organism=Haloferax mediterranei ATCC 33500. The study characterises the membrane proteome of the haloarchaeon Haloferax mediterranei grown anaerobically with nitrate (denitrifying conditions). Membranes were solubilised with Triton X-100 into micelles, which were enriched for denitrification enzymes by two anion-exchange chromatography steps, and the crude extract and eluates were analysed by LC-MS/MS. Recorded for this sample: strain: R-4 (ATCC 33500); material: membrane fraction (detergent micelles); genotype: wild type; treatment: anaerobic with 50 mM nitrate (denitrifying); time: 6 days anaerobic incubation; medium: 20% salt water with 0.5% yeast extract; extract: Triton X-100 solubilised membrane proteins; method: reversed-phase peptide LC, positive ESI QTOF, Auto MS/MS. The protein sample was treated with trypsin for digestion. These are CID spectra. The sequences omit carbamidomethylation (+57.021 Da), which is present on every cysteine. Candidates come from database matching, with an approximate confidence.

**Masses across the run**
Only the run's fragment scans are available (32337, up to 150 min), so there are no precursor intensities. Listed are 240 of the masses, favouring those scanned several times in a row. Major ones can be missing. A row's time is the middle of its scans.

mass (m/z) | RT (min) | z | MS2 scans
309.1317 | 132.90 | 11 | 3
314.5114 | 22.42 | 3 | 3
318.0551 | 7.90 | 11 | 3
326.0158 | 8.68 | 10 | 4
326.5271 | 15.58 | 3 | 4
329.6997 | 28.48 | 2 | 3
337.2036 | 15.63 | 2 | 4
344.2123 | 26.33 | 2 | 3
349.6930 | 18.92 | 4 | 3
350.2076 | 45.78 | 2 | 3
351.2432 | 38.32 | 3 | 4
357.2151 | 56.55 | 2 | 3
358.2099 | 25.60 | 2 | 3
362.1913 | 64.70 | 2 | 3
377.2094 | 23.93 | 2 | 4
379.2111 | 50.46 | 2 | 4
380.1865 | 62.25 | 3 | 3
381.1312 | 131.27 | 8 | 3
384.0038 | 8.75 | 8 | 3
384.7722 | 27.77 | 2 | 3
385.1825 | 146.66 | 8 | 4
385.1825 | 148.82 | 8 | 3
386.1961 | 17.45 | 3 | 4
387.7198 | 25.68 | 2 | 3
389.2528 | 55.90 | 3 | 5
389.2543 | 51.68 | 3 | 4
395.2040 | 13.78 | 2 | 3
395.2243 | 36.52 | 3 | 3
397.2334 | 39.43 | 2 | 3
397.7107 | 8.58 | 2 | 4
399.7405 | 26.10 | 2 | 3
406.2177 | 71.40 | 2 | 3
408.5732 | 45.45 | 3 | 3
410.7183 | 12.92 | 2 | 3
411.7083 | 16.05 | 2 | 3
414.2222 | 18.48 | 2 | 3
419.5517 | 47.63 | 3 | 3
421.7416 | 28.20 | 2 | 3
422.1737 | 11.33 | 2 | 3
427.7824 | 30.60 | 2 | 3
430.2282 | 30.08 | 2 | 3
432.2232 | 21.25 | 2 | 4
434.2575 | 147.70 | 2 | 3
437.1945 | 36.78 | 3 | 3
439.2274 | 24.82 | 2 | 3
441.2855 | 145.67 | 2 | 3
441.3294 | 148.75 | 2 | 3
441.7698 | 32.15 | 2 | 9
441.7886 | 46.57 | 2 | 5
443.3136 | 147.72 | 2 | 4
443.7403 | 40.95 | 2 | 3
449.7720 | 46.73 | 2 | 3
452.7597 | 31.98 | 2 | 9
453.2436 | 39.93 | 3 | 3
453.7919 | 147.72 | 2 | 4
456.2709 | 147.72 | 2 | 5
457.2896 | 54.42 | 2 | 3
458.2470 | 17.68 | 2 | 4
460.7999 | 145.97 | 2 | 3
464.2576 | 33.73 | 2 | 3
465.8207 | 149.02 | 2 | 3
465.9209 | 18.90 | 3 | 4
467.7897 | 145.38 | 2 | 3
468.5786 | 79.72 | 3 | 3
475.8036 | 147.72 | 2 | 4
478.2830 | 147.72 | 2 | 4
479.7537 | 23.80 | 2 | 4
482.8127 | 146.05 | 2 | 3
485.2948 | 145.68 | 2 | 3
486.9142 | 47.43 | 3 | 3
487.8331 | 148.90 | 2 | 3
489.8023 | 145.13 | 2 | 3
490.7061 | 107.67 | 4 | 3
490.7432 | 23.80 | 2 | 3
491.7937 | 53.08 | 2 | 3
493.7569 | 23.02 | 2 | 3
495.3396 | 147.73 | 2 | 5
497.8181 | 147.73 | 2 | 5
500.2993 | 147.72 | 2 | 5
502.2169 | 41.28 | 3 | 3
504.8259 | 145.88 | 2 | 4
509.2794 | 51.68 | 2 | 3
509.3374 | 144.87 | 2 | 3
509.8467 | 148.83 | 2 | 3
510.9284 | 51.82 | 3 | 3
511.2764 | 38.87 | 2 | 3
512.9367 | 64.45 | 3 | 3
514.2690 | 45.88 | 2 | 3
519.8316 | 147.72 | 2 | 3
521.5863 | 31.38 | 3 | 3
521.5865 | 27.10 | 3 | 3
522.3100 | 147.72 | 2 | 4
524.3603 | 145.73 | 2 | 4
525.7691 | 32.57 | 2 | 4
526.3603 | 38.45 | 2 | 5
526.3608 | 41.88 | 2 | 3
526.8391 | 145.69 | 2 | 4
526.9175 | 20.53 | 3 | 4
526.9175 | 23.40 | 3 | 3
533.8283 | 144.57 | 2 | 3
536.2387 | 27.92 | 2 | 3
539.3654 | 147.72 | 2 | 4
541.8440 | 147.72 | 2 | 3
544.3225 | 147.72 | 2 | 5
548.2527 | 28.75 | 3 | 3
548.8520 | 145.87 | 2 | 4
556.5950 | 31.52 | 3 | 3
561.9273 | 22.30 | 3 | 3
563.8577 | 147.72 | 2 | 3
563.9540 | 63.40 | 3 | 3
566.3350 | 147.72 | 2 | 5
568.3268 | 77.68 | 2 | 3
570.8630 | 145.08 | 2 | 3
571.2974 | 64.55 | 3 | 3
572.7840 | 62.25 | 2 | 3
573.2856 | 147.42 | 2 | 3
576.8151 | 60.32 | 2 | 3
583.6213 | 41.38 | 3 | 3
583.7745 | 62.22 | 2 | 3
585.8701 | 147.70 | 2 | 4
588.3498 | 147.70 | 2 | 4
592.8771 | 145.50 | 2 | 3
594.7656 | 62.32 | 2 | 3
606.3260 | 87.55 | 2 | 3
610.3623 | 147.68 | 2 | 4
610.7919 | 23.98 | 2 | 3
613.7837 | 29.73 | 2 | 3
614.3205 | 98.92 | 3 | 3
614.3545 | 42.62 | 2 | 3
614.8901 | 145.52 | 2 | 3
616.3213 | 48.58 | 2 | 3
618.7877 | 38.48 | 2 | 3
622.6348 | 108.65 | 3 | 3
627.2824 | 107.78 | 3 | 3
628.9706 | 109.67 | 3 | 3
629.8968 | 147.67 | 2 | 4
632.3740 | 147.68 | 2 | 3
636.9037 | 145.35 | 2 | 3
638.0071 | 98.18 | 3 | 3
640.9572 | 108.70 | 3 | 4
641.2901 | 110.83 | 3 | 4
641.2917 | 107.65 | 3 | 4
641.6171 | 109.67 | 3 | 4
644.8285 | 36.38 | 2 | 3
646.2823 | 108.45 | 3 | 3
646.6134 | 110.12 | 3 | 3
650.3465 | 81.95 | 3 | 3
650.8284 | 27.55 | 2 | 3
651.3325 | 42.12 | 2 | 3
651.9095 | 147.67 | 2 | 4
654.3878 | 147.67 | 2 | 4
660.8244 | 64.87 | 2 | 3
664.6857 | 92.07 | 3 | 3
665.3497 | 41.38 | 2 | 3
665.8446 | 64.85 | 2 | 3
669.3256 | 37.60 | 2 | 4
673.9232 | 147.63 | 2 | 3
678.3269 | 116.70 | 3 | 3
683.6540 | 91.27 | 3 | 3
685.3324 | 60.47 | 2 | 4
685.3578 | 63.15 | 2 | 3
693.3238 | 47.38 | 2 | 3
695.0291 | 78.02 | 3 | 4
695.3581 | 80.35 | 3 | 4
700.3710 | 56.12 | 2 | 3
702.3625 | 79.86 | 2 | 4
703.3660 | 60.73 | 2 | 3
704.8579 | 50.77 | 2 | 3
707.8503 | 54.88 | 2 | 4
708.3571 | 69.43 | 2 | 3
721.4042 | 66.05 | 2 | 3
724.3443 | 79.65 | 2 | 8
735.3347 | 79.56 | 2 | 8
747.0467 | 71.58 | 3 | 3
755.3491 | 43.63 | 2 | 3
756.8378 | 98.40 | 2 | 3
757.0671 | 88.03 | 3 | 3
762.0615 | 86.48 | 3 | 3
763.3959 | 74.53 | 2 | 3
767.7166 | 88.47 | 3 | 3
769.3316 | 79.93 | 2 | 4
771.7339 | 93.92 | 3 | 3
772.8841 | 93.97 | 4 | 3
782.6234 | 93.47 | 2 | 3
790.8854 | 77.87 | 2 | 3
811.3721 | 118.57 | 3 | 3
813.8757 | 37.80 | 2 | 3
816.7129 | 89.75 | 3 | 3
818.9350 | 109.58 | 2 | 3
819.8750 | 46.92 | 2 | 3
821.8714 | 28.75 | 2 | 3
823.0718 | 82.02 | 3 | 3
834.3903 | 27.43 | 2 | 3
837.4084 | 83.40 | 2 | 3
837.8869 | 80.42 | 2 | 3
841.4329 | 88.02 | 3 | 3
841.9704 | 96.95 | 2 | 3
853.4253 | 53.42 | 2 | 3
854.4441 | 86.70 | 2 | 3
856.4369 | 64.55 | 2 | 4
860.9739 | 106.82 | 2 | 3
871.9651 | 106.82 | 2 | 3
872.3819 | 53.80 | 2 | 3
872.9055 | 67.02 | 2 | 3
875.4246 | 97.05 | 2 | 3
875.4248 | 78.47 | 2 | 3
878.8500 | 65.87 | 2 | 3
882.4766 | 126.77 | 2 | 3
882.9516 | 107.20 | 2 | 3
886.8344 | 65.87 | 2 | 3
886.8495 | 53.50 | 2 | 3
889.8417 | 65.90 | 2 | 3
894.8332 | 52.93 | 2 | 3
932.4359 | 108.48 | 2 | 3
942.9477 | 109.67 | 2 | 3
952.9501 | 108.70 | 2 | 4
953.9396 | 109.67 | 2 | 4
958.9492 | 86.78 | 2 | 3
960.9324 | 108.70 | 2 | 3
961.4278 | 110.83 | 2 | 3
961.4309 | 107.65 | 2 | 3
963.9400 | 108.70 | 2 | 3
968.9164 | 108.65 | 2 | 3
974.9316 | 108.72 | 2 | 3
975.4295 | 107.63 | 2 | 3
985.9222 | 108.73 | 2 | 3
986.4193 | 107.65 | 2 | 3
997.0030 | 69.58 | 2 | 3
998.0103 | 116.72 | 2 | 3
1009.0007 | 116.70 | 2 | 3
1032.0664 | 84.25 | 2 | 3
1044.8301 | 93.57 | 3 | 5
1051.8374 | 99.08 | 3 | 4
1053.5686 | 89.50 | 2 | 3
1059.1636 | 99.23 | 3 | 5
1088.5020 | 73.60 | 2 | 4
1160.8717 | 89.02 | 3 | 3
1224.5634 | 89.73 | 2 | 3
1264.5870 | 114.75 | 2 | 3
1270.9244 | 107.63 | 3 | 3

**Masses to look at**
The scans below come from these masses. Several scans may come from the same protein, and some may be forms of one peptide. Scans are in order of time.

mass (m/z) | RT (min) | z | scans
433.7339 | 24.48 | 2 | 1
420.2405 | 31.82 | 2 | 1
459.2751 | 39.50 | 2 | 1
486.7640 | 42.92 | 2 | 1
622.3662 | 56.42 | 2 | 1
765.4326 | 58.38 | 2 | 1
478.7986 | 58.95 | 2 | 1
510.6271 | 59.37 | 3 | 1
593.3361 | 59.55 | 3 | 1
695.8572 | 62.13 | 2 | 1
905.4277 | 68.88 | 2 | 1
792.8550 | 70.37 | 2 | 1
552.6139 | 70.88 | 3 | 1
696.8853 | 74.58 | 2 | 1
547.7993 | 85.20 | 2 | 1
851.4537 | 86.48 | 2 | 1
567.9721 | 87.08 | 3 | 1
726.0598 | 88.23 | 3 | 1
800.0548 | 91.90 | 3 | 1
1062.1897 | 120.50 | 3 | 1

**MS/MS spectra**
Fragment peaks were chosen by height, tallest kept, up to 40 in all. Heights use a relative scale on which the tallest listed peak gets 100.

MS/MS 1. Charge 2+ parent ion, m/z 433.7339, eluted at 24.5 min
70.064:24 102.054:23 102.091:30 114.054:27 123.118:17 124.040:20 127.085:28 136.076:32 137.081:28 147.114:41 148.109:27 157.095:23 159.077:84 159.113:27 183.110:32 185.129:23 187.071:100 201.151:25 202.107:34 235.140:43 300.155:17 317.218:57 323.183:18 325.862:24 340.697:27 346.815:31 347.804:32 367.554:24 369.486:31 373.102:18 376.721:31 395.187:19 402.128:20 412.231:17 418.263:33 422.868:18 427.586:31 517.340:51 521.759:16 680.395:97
Proposed sequence: GEYVTAVK
Estimated probability: 99%
From: Mechanosensitive ion channel (mscS, I3R3T0)
Assigned peaks: [(102.054, "imm E"), (136.076, "imm Y"), (147.114, "y1"), (159.077, "a2"), (187.071, "b2"), (317.218, "y3"), (340.697, "y6(2+)"), (418.263, "y4"), (517.340, "y5"), (680.395, "y6")]

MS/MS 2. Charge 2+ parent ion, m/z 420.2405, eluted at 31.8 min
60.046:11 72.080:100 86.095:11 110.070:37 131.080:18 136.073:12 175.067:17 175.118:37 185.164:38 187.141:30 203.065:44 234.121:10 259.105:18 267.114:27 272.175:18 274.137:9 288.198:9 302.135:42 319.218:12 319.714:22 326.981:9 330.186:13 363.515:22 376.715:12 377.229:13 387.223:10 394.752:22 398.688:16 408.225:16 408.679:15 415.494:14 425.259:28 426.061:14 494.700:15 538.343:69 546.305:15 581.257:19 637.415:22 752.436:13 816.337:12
Proposed sequence: SDVLHIR
Estimated probability: 99%
From: Actin-like protein N-terminal domain-containing protein (HFX_2114, I3R6E5)
Assigned peaks: [(60.046, "a1"), (72.080, "imm V"), (86.095, "imm L/I"), (110.070, "imm H"), (175.118, "y1"), (203.065, "b2"), (274.137, "a3"), (288.198, "y2"), (302.135, "b3"), (425.259, "y3"), (538.343, "y4"), (637.415, "y5"), (752.436, "y6")]

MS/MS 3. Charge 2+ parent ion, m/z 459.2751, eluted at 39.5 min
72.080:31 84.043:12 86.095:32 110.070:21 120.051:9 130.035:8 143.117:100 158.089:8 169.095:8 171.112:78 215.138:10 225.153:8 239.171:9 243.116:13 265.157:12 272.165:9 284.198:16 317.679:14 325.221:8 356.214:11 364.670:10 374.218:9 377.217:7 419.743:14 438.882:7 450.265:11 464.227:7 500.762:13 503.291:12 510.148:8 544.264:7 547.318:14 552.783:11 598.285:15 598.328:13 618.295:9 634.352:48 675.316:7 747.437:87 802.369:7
Proposed sequence: AVLSSVVSR
Estimated probability: 90%
From: Mechanosensitive ion channel (mscS, I3R3T0)
Assigned peaks: [(72.080, "imm V"), (86.095, "imm L/I"), (143.117, "a2"), (171.112, "b2"), (265.157, "y5-18(2+)"), (284.198, "b3"), (317.679, "y6(2+)"), (374.218, "y7(2+)"), (450.265, "p-18(2+)"), (547.318, "y5"), (634.352, "y6"), (747.437, "y7")]

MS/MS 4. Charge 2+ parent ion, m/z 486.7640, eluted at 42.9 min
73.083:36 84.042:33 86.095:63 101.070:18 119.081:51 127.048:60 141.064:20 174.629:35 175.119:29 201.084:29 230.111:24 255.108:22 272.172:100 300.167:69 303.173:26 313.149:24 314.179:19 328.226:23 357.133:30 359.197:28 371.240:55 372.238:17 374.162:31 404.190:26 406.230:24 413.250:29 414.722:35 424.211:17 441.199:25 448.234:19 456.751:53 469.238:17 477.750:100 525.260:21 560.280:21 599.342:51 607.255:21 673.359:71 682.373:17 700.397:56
Proposed sequence: IWISNPSR
Estimated probability: 90%
From: Mechanosensitive ion channel (mscS, I3R3T0)
Assigned peaks: [(86.095, "imm L/I"), (175.119, "y1"), (272.172, "a2"), (300.167, "b2"), (359.197, "y3"), (413.250, "b3"), (477.750, "p-18(2+)"), (560.280, "y5"), (673.359, "y6")]

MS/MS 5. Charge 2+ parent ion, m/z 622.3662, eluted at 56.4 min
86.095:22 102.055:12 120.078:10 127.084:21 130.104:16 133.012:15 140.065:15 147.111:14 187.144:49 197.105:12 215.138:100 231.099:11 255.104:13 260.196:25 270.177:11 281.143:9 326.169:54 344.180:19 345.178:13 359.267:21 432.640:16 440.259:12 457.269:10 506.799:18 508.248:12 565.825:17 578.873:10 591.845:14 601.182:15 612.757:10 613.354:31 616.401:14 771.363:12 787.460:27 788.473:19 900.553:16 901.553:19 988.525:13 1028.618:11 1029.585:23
Proposed sequence: LTELGNSAVVLK
Estimated probability: 99%
From: Mechanosensitive ion channel (mscS, I3R3T0)
Assigned peaks: [(86.095, "imm L/I"), (102.055, "imm E"), (147.111, "y1"), (187.144, "a2"), (215.138, "b2"), (231.099, "int(TE)"), (260.196, "y2"), (326.169, "b3-18"), (344.180, "b3"), (359.267, "y3"), (457.269, "b4"), (565.825, "y11(2+)"), (613.354, "p-18(2+)"), (616.401, "y6"), (787.460, "y8"), (900.553, "y9"), (901.553, "y9 M+1"), (1029.585, "y10")]

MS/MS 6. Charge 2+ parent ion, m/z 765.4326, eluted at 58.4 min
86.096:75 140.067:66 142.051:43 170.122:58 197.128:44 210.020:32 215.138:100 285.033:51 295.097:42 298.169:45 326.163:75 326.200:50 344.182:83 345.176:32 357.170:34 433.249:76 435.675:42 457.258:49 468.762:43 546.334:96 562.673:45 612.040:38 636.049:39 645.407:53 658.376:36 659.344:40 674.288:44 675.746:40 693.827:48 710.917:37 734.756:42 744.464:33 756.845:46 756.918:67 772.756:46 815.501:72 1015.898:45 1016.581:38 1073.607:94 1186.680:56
Compared with scan 5, the neutral mass is about 286.13 Da heavier. Recurring here: scan 5's b2, b3 and b4. Shifted by that mass: scan 5's y1 to 433.249 (y3 here), y2 to 546.334 (y4 here), y3 to 645.407 (y5 here), y8 to 1073.607 (y10 here), y9 to 1186.680 (y11 here).
Proposed sequence: LTELGNSAVVLK[+43.0058]SR
Estimated probability: 90%
From: Mechanosensitive ion channel (mscS, I3R3T0)
Assigned peaks: [(86.096, "imm L/I"), (197.128, "b2-18"), (215.138, "b2"), (344.182, "b3"), (433.249, "y3"), (457.258, "b4"), (546.334, "y4"), (645.407, "y5"), (658.376, "y12(2+)"), (744.464, "y6"), (756.918, "p-17(2+)"), (815.501, "y7"), (1016.581, "y9"), (1073.607, "y10"), (1186.680, "y11")]

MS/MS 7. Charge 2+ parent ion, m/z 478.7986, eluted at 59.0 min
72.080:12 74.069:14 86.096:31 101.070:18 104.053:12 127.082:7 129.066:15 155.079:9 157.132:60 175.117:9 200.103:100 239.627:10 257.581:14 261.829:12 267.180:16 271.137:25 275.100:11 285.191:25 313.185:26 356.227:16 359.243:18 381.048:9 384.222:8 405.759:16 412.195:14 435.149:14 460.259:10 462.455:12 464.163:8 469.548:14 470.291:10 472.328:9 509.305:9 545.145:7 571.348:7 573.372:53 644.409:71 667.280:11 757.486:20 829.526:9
Proposed sequence: GAAIATLIAR
Estimated probability: 99%
From: Multidrug-efflux transporter (C439_07240, M0IZQ6)
Assigned peaks: [(86.096, "imm L/I"), (101.070, "a2"), (129.066, "b2"), (175.117, "y1"), (200.103, "b3"), (285.191, "a4"), (313.185, "b4"), (356.227, "a5"), (359.243, "y3"), (384.222, "b5"), (405.759, "y8-18(2+)"), (470.291, "p-17(2+)"), (472.328, "y4"), (573.372, "y5"), (644.409, "y6"), (757.486, "y7")]

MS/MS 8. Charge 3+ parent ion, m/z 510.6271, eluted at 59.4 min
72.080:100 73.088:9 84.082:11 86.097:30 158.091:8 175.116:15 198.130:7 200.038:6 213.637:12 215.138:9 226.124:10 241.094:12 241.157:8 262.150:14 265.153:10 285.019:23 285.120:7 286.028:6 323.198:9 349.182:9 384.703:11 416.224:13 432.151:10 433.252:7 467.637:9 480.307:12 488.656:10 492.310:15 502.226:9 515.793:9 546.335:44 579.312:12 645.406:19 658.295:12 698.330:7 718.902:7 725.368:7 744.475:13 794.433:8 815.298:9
The same neutral mass as scan 6, in a different charge state. The peaks in common include that scan's b2, y3, y4, y5 and y6.
Proposed sequence: LTELGNSAVVLK[+43.0058]SR
Estimated probability: 90%
From: Mechanosensitive ion channel (mscS, I3R3T0)
Assigned peaks: [(72.080, "imm V"), (86.097, "imm L/I"), (158.091, "y1-17"), (175.116, "y1"), (215.138, "b2"), (262.150, "y2"), (265.153, "y4-17(2+)"), (416.224, "y3-17"), (433.252, "y3"), (546.335, "y4"), (645.406, "y5"), (698.330, "b7-17"), (744.475, "y6")]

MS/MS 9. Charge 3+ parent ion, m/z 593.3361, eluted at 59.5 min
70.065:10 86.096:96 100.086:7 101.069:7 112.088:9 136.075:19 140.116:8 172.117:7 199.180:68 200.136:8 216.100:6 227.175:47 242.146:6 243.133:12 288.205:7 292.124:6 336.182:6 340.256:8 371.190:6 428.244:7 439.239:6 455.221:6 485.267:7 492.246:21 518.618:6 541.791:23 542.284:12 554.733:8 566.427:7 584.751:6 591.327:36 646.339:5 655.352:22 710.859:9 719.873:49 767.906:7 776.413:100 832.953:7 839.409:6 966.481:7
Proposed sequence: LIIEQVVGAPSRPNER
Estimated probability: 99%
From: Actin-like protein N-terminal domain-containing protein (HFX_2114, I3R6E5)
Assigned peaks: [(70.065, "imm P"), (86.096, "imm L/I"), (112.088, "imm R-17"), (199.180, "a2"), (227.175, "b2"), (243.133, "int(IE)"), (336.182, "y5(2+)"), (340.256, "b3"), (371.190, "y6-17(2+)"), (492.246, "y9(2+)"), (541.791, "y10(2+)"), (591.327, "y11(2+)"), (646.339, "y12-18(2+)"), (655.352, "y12(2+)"), (710.859, "y13-18(2+)"), (719.873, "y13(2+)"), (767.906, "y14-17(2+)"), (776.413, "y14(2+)"), (832.953, "y15(2+)"), (966.481, "y9-17")]

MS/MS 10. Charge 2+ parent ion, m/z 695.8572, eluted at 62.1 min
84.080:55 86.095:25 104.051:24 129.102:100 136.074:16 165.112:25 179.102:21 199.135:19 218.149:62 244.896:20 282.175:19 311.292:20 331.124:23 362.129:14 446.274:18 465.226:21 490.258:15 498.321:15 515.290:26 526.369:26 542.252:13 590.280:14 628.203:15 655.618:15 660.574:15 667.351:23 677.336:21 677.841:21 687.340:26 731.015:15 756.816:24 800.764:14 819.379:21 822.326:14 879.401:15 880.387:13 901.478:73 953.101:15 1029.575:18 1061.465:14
Proposed sequence: no confident match

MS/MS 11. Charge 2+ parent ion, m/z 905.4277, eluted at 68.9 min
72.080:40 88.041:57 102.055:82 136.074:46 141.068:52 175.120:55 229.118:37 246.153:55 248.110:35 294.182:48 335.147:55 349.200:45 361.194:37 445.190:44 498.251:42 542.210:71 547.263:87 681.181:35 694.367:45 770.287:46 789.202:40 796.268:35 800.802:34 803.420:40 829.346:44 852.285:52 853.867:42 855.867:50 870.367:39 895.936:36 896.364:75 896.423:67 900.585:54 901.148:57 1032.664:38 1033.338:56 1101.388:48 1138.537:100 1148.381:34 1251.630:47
Proposed sequence: LDTDNLGYDDVLETAR
Estimated probability: 90%
From: 2,5-diketo-D-gluconate reductase B (dkgB, I3R7V6)
Assigned peaks: [(72.080, "imm V"), (88.041, "imm D"), (102.055, "imm E"), (136.074, "imm Y"), (175.120, "y1"), (229.118, "b2"), (246.153, "y2"), (445.190, "b4"), (542.210, "b5-17"), (803.420, "y7"), (896.423, "p-18(2+)"), (1138.537, "y10"), (1251.630, "y11")]

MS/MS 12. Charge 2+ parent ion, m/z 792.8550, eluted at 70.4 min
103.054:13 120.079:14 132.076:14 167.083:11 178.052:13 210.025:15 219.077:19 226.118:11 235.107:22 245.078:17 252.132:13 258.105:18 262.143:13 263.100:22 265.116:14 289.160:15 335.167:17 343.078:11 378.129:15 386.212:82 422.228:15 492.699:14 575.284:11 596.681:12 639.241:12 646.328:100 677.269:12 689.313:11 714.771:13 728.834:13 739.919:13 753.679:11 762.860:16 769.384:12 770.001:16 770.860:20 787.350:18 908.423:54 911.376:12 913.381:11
Proposed sequence: FDDEGIDFPYPNR
Estimated probability: 99%
From: Mechanosensitive ion channel (mscS, I3R3T0)
Assigned peaks: [(120.079, "imm F"), (235.107, "a2"), (263.100, "b2"), (289.160, "y2"), (378.129, "b3"), (386.212, "y3"), (646.328, "y5"), (677.269, "b6"), (908.423, "y7")]

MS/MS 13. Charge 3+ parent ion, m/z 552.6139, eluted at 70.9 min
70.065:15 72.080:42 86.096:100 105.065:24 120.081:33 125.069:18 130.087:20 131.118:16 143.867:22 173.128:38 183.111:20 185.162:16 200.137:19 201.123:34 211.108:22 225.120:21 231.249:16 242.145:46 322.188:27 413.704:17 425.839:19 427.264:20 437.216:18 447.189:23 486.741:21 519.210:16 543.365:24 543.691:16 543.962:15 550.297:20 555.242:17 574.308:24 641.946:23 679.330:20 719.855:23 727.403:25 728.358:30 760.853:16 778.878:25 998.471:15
Proposed sequence: VTSIKEDGFELDFR
Estimated probability: 99%
From: Actin-like protein N-terminal domain-containing protein (HFX_2114, I3R6E5)
Assigned peaks: [(72.080, "imm V"), (86.096, "imm L/I"), (120.081, "imm F"), (173.128, "a2"), (183.111, "b2-18"), (201.123, "b2"), (322.188, "y2"), (413.704, "y6(2+)"), (437.216, "y3"), (550.297, "y4"), (555.242, "y9-18(2+)"), (679.330, "y5"), (719.855, "y12-17(2+)"), (728.358, "y12(2+)"), (778.878, "y13(2+)"), (998.471, "y8")]

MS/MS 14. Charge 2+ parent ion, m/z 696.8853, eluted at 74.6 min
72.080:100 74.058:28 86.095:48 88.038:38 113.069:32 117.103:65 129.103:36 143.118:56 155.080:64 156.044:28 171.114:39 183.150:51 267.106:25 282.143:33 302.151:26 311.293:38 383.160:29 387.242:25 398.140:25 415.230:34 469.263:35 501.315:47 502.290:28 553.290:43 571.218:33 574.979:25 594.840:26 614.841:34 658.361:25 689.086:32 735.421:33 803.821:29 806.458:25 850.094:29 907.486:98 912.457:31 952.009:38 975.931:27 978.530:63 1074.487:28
Proposed sequence: FGPIATAAYGIGVR
Estimated probability: 99%
From: Multidrug-efflux transporter (C439_07240, M0IZQ6)
Assigned peaks: [(72.080, "imm V"), (86.095, "imm L/I"), (302.151, "b3"), (387.242, "a4"), (415.230, "b4"), (501.315, "y5"), (594.840, "y12(2+)"), (614.841, "y13-17(2+)"), (658.361, "b7"), (735.421, "y7"), (806.458, "y8"), (907.486, "y9"), (978.530, "y10")]

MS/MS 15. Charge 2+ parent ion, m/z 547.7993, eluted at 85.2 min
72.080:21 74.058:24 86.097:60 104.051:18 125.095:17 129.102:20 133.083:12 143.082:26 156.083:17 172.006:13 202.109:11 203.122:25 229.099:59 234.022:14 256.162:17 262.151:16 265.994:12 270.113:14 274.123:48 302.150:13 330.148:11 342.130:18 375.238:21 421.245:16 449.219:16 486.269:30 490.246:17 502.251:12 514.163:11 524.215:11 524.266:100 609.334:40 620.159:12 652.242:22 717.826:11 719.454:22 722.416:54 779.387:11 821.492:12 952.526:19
Proposed sequence: AAMVLSFLSR
Estimated probability: 90%
From: Multidrug-efflux transporter (C439_07240, M0IZQ6)
Assigned peaks: [(72.080, "imm V"), (86.097, "imm L/I"), (104.051, "imm M"), (143.082, "b2"), (262.151, "y2"), (274.123, "b3"), (302.150, "int(AMV)"), (375.238, "y3"), (486.269, "b5"), (609.334, "y5"), (722.416, "y6"), (821.492, "y7"), (952.526, "y8")]

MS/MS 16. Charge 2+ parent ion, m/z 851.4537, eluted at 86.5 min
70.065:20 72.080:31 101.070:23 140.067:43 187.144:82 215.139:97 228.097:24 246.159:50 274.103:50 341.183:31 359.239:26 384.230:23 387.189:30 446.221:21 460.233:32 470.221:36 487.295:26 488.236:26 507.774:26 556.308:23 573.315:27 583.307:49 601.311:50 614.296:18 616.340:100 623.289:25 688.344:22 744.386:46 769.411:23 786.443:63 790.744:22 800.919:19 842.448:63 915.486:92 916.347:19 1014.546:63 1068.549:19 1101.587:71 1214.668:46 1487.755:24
Proposed sequence: TLSGELSVEGIEQLAR
Estimated probability: 99%
From: Mechanosensitive ion channel (mscS, I3R3T0)
Assigned peaks: [(72.080, "imm V"), (101.070, "imm Q"), (187.144, "a2"), (215.139, "b2"), (246.159, "y2"), (274.103, "int(SGE)"), (341.183, "b4-18"), (359.239, "y3"), (387.189, "int(LSGE)"), (470.221, "b5-18"), (487.295, "y4"), (488.236, "b5"), (507.774, "y9(2+)"), (583.307, "b6-18"), (601.311, "b6"), (616.340, "y5"), (688.344, "b7"), (744.386, "y14(2+)"), (769.411, "b8-18"), (786.443, "y7"), (800.919, "y15(2+)"), (842.448, "p-18(2+)"), (915.486, "y8"), (1014.546, "y9"), (1068.549, "b11-18"), (1101.587, "y10"), (1214.668, "y11"), (1487.755, "y14")]

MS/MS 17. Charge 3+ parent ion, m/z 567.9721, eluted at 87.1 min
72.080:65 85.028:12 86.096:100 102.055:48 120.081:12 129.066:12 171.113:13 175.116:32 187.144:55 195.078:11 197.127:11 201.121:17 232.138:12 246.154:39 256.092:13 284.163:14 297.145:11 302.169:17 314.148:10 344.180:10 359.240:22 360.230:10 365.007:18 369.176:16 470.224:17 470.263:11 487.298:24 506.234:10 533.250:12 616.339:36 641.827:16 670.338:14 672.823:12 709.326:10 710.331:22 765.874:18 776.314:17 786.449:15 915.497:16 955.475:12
The same neutral mass as scan 16, in a different charge state. Shared peaks include scan 16's y2, y3, y4, y5, y7 and y8.
Proposed sequence: TLSGELSVEGIEQLAR
Estimated probability: 99%
From: Mechanosensitive ion channel (mscS, I3R3T0)
Assigned peaks: [(72.080, "imm V"), (86.096, "imm L/I"), (102.055, "imm E"), (171.113, "int(GI)"), (175.116, "y1"), (187.144, "a2"), (197.127, "b2-18"), (201.121, "int(LS)"), (246.154, "y2"), (284.163, "b3-18"), (302.169, "b3"), (359.240, "y3"), (470.224, "b5-18"), (470.263, "y4-17"), (487.298, "y4"), (616.339, "y5"), (670.338, "b7-18"), (786.449, "y7"), (915.497, "y8"), (955.475, "b10-18")]

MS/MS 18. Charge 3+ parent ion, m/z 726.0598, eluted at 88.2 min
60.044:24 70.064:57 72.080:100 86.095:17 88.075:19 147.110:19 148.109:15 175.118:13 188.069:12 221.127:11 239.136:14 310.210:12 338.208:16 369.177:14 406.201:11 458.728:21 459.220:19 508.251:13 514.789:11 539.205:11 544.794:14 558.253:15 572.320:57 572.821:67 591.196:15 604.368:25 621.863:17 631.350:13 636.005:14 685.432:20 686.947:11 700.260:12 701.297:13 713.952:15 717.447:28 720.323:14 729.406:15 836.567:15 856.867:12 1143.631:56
Proposed sequence: TFDNELLTVPNSQLTSGVIK
Estimated probability: 90%
From: Mechanosensitive ion channel (mscS, I3R3T0)
Assigned peaks: [(60.044, "imm S"), (70.064, "imm P"), (72.080, "imm V"), (86.095, "imm L/I"), (147.110, "y1"), (221.127, "a2"), (514.789, "y10-18(2+)"), (572.320, "y11(2+)"), (572.821, "y11(2+) M+1"), (604.368, "y6"), (621.863, "y12(2+)"), (717.447, "y7"), (720.323, "b6"), (1143.631, "y11")]

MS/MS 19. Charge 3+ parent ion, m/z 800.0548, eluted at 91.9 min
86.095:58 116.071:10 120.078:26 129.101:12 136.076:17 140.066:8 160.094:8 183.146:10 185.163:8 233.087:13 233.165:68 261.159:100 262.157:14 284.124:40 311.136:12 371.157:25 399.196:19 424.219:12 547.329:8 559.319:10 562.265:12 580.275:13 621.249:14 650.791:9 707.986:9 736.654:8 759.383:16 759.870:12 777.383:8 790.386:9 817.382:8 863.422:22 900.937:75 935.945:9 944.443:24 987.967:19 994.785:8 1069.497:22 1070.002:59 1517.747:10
Proposed sequence: LFYSSPADPIDSELSTLYHDK
Estimated probability: 90%
From: Actin-like protein N-terminal domain-containing protein (HFX_2114, I3R6E5)
Assigned peaks: [(86.095, "imm L/I"), (120.078, "imm F"), (129.101, "y1-18"), (136.076, "imm Y"), (233.165, "a2"), (261.159, "b2"), (284.124, "int(PAD)"), (311.136, "int(FY)"), (371.157, "int(SPAD)"), (399.196, "y3"), (424.219, "b3"), (562.265, "y4"), (580.275, "b5-18"), (759.383, "y13(2+)"), (863.422, "y7"), (900.937, "y16(2+)"), (935.945, "y17-17(2+)"), (944.443, "y17(2+)"), (987.967, "y18(2+)"), (1069.497, "y19(2+)"), (1517.747, "y13")]

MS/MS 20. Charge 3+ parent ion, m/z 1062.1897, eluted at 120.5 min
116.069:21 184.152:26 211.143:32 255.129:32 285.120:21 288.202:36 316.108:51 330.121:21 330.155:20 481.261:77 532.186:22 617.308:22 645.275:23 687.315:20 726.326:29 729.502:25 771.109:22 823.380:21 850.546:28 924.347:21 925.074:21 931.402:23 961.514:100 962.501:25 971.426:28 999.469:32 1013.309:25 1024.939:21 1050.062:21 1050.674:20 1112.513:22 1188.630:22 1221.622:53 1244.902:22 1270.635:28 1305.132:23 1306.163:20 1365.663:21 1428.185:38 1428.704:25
Proposed sequence: none found

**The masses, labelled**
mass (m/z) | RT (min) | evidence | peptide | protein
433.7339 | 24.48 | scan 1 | GEYVTAVK | mscS
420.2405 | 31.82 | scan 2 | SDVLHIR | Actin-like protein N-terminal domain-containing protein (I3R6E5)
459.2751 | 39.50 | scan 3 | AVLSSVVSR | mscS
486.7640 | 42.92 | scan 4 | IWISNPSR | mscS
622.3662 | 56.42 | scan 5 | LTELGNSAVVLK | mscS
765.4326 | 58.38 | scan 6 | LTELGNSAVVLK[+43.0058]SR | mscS
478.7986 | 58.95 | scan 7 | GAAIATLIAR | Multidrug-efflux transporter (M0IZQ6)
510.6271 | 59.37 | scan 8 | LTELGNSAVVLK[+43.0058]SR | mscS
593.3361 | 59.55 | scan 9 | LIIEQVVGAPSRPNER | Actin-like protein N-terminal domain-containing protein (I3R6E5)
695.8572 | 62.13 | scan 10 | unknown | -
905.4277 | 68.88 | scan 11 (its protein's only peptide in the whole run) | LDTDNLGYDDVLETAR | dkgB (rests on one peptide)
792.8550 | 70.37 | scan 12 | FDDEGIDFPYPNR | mscS
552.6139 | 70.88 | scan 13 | VTSIKEDGFELDFR | Actin-like protein N-terminal domain-containing protein (I3R6E5)
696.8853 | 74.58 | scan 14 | FGPIATAAYGIGVR | Multidrug-efflux transporter (M0IZQ6)
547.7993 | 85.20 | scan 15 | AAMVLSFLSR | Multidrug-efflux transporter (M0IZQ6)
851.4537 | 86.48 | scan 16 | TLSGELSVEGIEQLAR | mscS
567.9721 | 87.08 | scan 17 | TLSGELSVEGIEQLAR | mscS
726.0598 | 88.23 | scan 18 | TFDNELLTVPNSQLTSGVIK | mscS
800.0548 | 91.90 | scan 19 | LFYSSPADPIDSELSTLYHDK | Actin-like protein N-terminal domain-containing protein (I3R6E5)
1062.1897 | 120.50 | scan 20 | unknown | -

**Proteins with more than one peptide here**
- Scans 1, 3, 4, 5, 6, 8, 12, 16, 17 and 18: 8 peptides of Mechanosensitive ion channel (mscS, I3R3T0). These scans cover residues 51-59, 164-183, 232-253, 261-268 and 271-299 of its 302 residues.
- Scans 2, 9, 13 and 19: 4 peptides of Actin-like protein N-terminal domain-containing protein (HFX_2114, I3R6E5). These scans cover residues 47-53, 98-134 and 216-229 of its 382 residues.
- Scans 7, 14 and 15: 3 peptides of Multidrug-efflux transporter (C439_07240, M0IZQ6). These scans cover residues 191-200, 263-276 and 383-392 of its 467 residues.